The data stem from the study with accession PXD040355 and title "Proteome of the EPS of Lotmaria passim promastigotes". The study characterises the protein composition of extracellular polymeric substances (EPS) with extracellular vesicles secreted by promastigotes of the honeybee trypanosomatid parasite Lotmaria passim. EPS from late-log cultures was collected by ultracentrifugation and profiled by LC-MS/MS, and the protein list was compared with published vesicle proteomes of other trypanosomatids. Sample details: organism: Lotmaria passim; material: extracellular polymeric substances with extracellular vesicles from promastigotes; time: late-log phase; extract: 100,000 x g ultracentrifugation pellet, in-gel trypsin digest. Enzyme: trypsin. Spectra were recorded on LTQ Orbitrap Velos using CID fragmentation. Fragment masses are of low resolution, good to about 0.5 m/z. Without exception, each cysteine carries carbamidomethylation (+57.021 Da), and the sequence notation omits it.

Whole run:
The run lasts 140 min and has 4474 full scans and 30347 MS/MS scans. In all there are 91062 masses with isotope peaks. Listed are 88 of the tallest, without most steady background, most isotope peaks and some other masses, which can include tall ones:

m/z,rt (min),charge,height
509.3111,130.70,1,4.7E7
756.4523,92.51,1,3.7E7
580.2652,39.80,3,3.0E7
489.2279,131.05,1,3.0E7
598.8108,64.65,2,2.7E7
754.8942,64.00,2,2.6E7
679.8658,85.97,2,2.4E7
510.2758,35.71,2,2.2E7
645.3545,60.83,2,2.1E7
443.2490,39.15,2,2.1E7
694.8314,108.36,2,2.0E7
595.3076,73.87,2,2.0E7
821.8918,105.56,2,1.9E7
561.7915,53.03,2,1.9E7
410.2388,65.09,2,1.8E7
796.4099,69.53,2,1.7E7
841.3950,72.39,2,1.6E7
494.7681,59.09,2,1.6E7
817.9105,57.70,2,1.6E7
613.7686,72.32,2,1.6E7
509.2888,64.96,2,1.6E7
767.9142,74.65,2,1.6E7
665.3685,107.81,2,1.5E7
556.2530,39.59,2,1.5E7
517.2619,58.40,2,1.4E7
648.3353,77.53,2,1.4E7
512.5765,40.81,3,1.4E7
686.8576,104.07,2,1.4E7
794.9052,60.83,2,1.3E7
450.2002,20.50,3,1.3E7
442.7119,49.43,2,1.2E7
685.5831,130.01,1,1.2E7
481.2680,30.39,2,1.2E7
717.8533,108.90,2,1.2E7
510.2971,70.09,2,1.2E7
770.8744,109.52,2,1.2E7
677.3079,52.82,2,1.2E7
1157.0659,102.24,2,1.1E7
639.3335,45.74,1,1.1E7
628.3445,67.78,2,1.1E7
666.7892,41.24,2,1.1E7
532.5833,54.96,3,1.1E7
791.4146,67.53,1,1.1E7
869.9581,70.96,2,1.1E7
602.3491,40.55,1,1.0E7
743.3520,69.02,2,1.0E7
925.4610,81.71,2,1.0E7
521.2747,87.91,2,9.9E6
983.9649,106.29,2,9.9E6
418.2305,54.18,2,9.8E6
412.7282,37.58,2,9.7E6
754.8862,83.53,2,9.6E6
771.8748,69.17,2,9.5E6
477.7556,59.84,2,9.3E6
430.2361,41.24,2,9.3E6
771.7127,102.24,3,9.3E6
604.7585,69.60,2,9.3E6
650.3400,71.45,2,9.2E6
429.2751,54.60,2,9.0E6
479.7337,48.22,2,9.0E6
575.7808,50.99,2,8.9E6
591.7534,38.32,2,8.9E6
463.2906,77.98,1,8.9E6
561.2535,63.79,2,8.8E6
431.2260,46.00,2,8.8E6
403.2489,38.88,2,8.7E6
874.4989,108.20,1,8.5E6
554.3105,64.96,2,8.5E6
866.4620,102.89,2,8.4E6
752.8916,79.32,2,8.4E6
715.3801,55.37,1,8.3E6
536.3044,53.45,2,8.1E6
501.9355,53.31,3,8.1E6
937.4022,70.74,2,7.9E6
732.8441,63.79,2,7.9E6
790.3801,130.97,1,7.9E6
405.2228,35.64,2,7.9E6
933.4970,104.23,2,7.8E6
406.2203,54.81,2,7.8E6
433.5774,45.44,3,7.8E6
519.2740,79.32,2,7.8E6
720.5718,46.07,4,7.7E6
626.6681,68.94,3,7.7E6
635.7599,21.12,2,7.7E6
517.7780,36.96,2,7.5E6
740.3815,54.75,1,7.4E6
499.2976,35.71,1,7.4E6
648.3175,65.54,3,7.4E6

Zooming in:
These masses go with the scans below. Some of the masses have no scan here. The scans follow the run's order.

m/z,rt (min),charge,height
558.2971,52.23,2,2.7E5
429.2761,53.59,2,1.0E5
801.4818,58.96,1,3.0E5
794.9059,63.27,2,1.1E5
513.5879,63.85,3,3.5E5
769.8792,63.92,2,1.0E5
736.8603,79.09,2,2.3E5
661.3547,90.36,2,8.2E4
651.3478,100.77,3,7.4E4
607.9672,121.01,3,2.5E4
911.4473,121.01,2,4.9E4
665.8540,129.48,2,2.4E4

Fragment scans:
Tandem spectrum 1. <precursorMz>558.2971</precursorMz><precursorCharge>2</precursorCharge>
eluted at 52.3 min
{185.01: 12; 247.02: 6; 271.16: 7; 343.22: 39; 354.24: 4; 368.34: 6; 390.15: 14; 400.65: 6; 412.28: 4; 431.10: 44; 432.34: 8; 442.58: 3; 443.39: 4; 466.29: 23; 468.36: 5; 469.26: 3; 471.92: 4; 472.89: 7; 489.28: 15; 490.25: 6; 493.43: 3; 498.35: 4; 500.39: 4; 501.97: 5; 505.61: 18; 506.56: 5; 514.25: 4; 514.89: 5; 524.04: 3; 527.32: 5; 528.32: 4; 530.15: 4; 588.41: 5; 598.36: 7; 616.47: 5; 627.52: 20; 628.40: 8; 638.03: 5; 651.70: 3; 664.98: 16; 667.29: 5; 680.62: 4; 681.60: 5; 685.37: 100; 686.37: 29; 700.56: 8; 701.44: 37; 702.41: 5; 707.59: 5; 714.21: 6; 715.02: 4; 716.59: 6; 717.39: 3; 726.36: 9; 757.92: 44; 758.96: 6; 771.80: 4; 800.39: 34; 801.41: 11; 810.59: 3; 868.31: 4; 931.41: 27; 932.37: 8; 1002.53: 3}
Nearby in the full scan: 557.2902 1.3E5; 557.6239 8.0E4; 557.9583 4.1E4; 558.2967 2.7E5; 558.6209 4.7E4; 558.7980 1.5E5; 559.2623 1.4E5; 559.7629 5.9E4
Annotation:
390.15,y3 +NTR
489.28,y4 +V
588.41,y5 +V
685.37,y6 +P
343.22,y6++
800.39,y7 +D
400.65,y7++
931.41,y8 +M
466.29,y8++
1002.53,y9 +A
185.01,b2 +LA
431.10,b4 +MD
726.36,b7 +PVV
667.29,y6-H2O
490.25,y4 iso1
686.37,y6 iso1
801.41,y7 iso1
932.37,y8 iso1
Suggested sequence: LAMDPVVNTR
Probability: 99%
Alternatives: none found

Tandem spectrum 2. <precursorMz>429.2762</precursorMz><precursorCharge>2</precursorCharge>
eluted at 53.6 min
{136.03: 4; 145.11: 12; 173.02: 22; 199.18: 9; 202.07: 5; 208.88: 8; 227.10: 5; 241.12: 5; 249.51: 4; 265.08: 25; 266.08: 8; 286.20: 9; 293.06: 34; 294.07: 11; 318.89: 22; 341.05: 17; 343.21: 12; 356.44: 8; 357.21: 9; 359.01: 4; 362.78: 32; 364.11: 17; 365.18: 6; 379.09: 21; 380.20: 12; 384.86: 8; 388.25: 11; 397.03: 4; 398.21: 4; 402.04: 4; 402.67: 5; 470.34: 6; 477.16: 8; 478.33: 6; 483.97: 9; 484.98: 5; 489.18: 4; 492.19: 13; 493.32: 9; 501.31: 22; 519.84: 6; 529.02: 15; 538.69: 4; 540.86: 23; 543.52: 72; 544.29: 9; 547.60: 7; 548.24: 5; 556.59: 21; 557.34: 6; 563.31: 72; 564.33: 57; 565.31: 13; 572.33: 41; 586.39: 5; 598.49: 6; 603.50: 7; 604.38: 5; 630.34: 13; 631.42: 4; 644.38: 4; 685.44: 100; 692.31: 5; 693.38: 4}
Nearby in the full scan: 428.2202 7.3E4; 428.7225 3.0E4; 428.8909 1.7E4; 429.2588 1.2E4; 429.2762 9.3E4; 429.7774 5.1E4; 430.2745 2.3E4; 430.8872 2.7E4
Annotation:
388.25,y4
501.31,y5 +L
572.33,y6 +A
685.44,y7 +L
343.21,y7++
173.02,b2 +TA
286.20,b3 +L
357.21,b4 +A
470.34,b5 +L
145.11,a2
Suggested sequence: TALALGIAK
Probability: 98%
Alternatives: none found

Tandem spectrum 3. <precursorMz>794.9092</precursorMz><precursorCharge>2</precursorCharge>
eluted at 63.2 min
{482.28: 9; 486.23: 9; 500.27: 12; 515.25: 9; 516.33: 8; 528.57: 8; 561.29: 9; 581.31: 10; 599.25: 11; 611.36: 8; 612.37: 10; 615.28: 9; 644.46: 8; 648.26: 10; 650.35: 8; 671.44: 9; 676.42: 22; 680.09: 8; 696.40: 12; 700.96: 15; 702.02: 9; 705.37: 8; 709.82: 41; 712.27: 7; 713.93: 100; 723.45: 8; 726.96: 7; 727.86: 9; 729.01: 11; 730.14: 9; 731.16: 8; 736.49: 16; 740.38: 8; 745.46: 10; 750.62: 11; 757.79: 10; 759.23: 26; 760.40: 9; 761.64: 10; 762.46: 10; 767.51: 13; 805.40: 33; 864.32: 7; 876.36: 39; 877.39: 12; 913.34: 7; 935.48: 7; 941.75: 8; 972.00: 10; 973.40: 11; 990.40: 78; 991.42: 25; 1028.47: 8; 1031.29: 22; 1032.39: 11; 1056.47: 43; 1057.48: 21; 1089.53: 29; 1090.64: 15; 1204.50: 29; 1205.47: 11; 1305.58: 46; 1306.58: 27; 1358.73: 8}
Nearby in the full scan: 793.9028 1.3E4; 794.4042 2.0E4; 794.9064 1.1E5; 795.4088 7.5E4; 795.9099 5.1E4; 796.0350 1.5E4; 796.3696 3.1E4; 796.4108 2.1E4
Annotation:
561.29,y5
676.42,y6 +D
805.40,y7 +E
876.36,y8 +A
990.40,y9 +N
1089.53,y10 +V
1204.50,y11 +D
1305.58,y12 +T
709.82,y13++ +L
745.46,y14++ +A
500.27,b5
599.25,b6 +V
913.34,b9 +NAE
1028.47,b10 +D
973.40,y9-NH3
644.46,y12-H2O++
482.28,b5-H2O
581.31,b6-H2O
696.40,b7-NH3
877.39,y8 iso1
991.42,y9 iso1
1090.64,y10 iso1
1205.47,y11 iso1
1306.58,y12 iso1
Suggested sequence: VALTDVNAEDEATLK
Probability: 99%
Alternatives: none found

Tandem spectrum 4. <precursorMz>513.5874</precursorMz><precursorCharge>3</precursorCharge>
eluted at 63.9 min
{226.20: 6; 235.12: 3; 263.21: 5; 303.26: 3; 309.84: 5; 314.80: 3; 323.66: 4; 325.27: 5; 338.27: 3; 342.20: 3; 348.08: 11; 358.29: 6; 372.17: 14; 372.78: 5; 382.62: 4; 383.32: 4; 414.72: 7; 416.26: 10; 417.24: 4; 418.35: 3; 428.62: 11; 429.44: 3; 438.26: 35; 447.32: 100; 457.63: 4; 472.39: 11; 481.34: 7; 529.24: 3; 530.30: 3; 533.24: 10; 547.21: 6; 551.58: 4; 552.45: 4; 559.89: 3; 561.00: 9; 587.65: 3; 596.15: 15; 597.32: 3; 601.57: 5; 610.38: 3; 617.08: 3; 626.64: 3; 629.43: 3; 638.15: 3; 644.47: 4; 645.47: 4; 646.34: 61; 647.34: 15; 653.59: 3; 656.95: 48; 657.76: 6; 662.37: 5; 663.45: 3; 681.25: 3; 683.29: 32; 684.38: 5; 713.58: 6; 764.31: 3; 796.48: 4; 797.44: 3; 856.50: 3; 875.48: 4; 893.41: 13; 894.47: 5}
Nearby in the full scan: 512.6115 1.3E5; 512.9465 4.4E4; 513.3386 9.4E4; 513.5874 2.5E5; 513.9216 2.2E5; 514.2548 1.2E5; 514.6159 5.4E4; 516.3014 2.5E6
Annotation:
338.27,y2 +YR
596.15,y4 +EE
683.29,y5 +S
893.41,y7 +PL
447.32,y7++
662.37,y11++
533.24,b5
646.34,b6 +L
323.66,b6++
372.17,b7++ +P
856.50,b8 +L
428.62,b8++
472.39,b9++ +S
438.26,y7-H2O++
597.32,y4 iso1
647.34,b6 iso1
684.38,y5 iso1
894.47,y7 iso1
Suggested sequence: SKMDALPLSEEYR
Probability: 99%
Alternatives: none found

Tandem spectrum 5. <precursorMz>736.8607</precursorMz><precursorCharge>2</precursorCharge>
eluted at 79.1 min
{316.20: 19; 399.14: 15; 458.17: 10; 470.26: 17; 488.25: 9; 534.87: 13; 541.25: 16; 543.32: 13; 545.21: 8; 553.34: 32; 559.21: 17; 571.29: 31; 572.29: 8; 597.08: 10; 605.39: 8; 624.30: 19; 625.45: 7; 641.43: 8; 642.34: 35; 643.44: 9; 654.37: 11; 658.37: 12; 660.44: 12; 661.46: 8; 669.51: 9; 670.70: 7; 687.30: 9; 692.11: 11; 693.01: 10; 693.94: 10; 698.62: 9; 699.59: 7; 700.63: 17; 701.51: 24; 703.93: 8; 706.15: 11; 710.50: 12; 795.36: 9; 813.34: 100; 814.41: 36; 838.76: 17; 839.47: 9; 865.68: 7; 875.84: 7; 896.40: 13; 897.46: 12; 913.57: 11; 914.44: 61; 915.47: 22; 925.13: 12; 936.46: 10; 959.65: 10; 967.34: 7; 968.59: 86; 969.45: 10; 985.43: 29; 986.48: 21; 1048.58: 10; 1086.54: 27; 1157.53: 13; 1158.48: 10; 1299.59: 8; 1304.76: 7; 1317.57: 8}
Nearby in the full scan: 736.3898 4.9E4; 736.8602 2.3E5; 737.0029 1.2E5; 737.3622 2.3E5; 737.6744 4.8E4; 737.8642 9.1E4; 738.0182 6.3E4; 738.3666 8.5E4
Annotation:
545.21,y4
813.34,y7 +PNG
914.44,y8 +T
985.43,y9 +A
1086.54,y10 +T
1157.53,y11 +A
1304.76,y12 +F
701.51,y13++ +P
316.20,b3 +APF
488.25,b5 +AT
559.21,b6 +A
660.44,b7 +T
1317.57,b13
795.36,y7-H2O
896.40,y8-H2O
967.34,y9-H2O
470.26,b5-H2O
541.25,b6-H2O
642.34,b7-H2O
1299.59,b13-H2O
643.44,b7-H2O iso1
814.41,y7 iso1
915.47,y8 iso1
986.48,y9 iso1
1158.48,y11 iso1
Suggested sequence: APFATATPNGFELH
Probability: 99%
Alternatives: none found

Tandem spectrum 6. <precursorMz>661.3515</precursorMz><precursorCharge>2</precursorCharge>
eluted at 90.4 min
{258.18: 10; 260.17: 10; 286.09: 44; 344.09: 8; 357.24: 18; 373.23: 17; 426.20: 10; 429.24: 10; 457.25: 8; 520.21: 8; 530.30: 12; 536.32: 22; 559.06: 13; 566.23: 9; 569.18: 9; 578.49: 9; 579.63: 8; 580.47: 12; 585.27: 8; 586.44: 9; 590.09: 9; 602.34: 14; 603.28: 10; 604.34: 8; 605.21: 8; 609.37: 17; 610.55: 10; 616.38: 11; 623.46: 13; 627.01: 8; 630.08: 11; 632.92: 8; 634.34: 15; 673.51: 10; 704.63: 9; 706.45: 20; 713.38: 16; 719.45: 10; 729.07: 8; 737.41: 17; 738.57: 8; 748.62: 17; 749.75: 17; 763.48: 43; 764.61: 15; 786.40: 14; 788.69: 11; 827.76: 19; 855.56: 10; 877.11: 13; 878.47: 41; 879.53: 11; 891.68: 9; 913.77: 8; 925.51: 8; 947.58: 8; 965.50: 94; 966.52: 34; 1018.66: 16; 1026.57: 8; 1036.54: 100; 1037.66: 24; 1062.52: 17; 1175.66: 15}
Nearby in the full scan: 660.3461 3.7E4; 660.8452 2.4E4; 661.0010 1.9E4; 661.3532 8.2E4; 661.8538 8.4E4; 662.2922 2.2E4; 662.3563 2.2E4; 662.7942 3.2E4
Annotation:
260.17,y2 +LK
373.23,y3 +I
536.32,y4 +Y
706.45,y6 +GL
763.48,y7 +G
878.47,y8 +D
965.50,y9 +S
1036.54,y10 +A
286.09,b3 +DGL
357.24,b4 +A
616.38,b7 +SDG
786.40,b9 +GL
1062.52,b11 +YI
1175.66,b12 +L
426.20,b5-H2O
258.18,a3
764.61,y7 iso1
879.53,y8 iso1
966.52,y9 iso1
1037.66,y10 iso1
Suggested sequence: DGLASDGGLYILK
Probability: 99%
Alternatives: none found

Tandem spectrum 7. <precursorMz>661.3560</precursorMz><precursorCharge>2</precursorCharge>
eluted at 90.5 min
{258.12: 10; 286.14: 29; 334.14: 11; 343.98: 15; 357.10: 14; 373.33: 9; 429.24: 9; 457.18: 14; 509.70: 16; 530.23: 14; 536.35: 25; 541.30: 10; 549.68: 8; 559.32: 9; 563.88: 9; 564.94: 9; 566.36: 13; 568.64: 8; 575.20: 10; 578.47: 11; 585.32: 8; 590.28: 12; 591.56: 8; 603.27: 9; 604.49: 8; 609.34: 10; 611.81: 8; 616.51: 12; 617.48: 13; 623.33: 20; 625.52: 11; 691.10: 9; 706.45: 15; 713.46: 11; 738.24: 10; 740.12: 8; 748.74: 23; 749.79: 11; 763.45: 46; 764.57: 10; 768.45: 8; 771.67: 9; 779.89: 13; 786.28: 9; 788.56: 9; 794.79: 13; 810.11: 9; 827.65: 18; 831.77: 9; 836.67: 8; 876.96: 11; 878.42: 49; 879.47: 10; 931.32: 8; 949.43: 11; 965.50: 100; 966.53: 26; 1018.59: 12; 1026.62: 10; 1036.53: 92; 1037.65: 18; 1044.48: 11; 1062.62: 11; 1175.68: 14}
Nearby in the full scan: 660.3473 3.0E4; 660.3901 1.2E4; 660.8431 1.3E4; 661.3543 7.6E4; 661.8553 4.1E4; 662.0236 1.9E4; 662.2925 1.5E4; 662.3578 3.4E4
Same precursor as scan 6 and at about the same time. Shared peaks include that scan's b12, y3, y4, y6, y7, y8, y9 and y10.
Annotation:
373.33,y3 +ILK
536.35,y4 +Y
706.45,y6 +GL
763.45,y7 +G
878.42,y8 +D
965.50,y9 +S
1036.53,y10 +A
286.14,b3 +DGL
357.10,b4 +A
559.32,b6 +SD
786.28,b9 +GGL
949.43,b10 +Y
1062.62,b11 +I
1175.68,b12 +L
1018.59,y10-H2O
541.30,b6-H2O
768.45,b9-H2O
931.32,b10-H2O
1044.48,b11-H2O
258.12,a3
764.57,y7 iso1
879.47,y8 iso1
966.53,y9 iso1
1037.65,y10 iso1
Suggested sequence: DGLASDGGLYILK
Probability: 99%
Alternatives: none found

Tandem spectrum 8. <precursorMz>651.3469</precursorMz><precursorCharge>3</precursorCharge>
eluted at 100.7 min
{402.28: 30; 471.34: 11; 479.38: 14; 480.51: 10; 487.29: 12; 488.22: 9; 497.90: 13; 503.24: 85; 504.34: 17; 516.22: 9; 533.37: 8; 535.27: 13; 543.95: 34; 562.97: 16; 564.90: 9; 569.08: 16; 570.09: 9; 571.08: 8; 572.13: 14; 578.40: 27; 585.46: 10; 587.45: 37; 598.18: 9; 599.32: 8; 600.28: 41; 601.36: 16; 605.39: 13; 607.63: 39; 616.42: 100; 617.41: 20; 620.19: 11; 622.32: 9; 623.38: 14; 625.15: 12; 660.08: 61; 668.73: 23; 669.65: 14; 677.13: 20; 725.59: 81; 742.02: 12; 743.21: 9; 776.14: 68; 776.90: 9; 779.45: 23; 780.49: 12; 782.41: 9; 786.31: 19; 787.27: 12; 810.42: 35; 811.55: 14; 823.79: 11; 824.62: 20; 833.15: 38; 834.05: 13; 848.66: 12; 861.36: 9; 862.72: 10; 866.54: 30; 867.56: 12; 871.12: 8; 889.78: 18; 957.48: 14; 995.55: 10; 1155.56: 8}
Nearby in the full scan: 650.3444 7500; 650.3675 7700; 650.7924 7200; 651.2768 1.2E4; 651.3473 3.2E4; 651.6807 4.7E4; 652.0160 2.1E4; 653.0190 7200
Annotation:
402.28,y3 +NLR
503.24,y4 +T
616.42,y5 +I
779.45,y6 +Y
866.54,y7 +S
995.55,y8 +E
677.13,y11++ +PLF
471.34,b4
600.28,b5 +E
810.42,b7 +PL
957.48,b8 +F
479.38,b8++
543.95,b9++ +E
587.45,b10++ +S
725.59,b12++ +YI
776.14,b13++ +T
833.15,b14++ +N
1155.56,b10-H2O
660.08,b11-H2O++
504.34,y4 iso1
601.36,b5 iso1
617.41,y5 iso1
780.49,y6 iso1
811.55,b7 iso1
867.56,y7 iso1
Suggested sequence: RSNLEPLFESYITNLR
Probability: 99%
Alternatives: none found

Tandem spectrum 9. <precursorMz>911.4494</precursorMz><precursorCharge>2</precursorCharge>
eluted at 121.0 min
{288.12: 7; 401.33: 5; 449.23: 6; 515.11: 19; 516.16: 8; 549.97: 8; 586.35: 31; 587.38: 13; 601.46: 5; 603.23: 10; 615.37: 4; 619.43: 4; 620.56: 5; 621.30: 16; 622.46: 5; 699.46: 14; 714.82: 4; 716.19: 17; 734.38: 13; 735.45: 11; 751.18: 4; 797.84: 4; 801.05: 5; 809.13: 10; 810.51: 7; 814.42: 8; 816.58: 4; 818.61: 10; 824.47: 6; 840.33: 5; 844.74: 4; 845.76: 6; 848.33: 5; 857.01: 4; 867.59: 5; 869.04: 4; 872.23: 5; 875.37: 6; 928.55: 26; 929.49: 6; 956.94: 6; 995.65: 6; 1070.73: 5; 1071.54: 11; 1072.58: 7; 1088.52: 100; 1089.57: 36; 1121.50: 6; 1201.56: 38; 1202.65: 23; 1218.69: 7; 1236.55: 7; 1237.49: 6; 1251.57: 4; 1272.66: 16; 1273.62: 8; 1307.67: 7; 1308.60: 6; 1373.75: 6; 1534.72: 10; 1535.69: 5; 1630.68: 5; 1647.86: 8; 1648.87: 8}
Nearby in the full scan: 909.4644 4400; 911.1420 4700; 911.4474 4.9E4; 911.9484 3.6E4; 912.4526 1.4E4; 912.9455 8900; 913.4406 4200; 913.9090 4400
Annotation:
288.12,y2 +LR
401.33,y3 +I
515.11,y4 +N
586.35,y5 +A
699.46,y6 +L
814.42,y7 +D
928.55,y8 +N
1088.52,y9 +C
1201.56,y10 +I
601.46,y10++
1272.66,y11 +A
1373.75,y12 +T
818.61,y14++ +FD
449.23,b4
621.30,b6 +TA
734.38,b7 +I
1236.55,b11
1307.67,b12 +A
1534.72,b14 +NI
1647.86,b15 +L
1071.54,y9-NH3
603.23,b6-H2O
716.19,b7-H2O
1218.69,b11-H2O
1630.68,b15-NH3
516.16,y4 iso1
587.38,y5 iso1
622.46,b6 iso1
929.49,y8 iso1
1072.58,y9-NH3 iso1
1089.57,y9 iso1
1202.65,y10 iso1
1237.49,b11 iso1
1273.62,y11 iso1
1308.60,b12 iso1
1535.69,b14 iso1
1648.87,b15 iso1
Suggested sequence: DAFDTAICNDLANILR
Probability: 99%
Alternatives: none found

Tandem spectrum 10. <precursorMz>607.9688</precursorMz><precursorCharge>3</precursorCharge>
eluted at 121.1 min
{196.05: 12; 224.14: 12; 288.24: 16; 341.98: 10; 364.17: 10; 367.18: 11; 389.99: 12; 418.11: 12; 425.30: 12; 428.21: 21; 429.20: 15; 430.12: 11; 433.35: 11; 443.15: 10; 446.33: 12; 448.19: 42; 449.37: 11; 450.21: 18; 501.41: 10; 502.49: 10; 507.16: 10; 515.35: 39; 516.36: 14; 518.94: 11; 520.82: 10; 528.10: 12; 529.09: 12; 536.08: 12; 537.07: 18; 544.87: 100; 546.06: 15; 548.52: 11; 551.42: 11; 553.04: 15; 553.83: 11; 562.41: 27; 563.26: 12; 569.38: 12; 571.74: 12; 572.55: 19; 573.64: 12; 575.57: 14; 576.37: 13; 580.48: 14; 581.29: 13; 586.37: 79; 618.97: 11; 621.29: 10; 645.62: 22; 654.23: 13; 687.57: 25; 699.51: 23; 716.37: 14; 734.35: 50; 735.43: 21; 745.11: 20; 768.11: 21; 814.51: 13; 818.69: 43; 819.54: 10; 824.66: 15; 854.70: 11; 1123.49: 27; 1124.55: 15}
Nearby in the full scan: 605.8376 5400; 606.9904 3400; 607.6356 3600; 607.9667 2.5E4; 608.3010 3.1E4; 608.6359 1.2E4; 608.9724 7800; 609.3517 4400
Same neutral mass as scan 9, in a different charge state and at about the same time. Recurring here: that scan's b6, b7, y2, y4, y5, y6, y7 and y14++.
Annotation:
288.24,y2 +LR
515.35,y4 +NI
586.37,y5 +A
699.51,y6 +L
814.51,y7 +D
544.87,y9++ +CN
687.57,y12++ +TAI
745.11,y13++ +D
818.69,y14++ +F
621.29,b6
734.35,b7 +I
1123.49,b10 +CND
562.41,b10++
618.97,b11++ +L
654.23,b12++ +A
768.11,b14++ +NI
824.66,b15++ +L
569.38,y5-NH3
716.37,b7-H2O
516.36,y4 iso1
735.43,b7 iso1
1124.55,b10 iso1
Suggested sequence: DAFDTAICNDLANILR
Probability: 99%
Alternatives: none found

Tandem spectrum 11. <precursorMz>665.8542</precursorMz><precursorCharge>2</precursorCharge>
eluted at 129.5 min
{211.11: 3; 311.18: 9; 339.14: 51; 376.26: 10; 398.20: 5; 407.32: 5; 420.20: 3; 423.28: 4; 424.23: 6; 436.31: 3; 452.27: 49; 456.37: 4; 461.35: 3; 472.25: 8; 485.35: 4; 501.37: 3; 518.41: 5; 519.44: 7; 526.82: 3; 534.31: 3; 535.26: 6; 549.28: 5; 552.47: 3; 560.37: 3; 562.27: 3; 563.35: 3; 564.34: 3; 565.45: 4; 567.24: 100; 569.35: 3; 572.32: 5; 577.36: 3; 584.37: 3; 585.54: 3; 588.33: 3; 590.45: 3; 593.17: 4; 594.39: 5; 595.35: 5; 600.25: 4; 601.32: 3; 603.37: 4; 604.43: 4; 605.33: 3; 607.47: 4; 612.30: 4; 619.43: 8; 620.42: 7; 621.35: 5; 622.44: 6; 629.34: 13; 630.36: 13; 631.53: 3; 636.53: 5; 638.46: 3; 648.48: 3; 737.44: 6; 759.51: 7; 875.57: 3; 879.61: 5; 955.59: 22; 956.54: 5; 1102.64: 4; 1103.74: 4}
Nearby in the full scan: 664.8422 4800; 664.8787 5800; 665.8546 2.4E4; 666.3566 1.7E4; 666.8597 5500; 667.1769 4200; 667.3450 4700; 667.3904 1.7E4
Annotation: no assignments
Suggested sequence: unknown

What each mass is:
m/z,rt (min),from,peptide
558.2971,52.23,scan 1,LAMDPVVNTR
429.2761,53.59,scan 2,TALALGIAK
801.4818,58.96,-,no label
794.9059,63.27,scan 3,VALTDVNAEDEATLK
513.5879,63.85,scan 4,SKMDALPLSEEYR
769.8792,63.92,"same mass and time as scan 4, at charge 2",SKMDALPLSEEYR
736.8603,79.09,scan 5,APFATATPNGFELH
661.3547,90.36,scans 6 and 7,DGLASDGGLYILK
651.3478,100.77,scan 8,RSNLEPLFESYITNLR
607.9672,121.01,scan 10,DAFDTAICNDLANILR
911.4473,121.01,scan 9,DAFDTAICNDLANILR
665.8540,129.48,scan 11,no label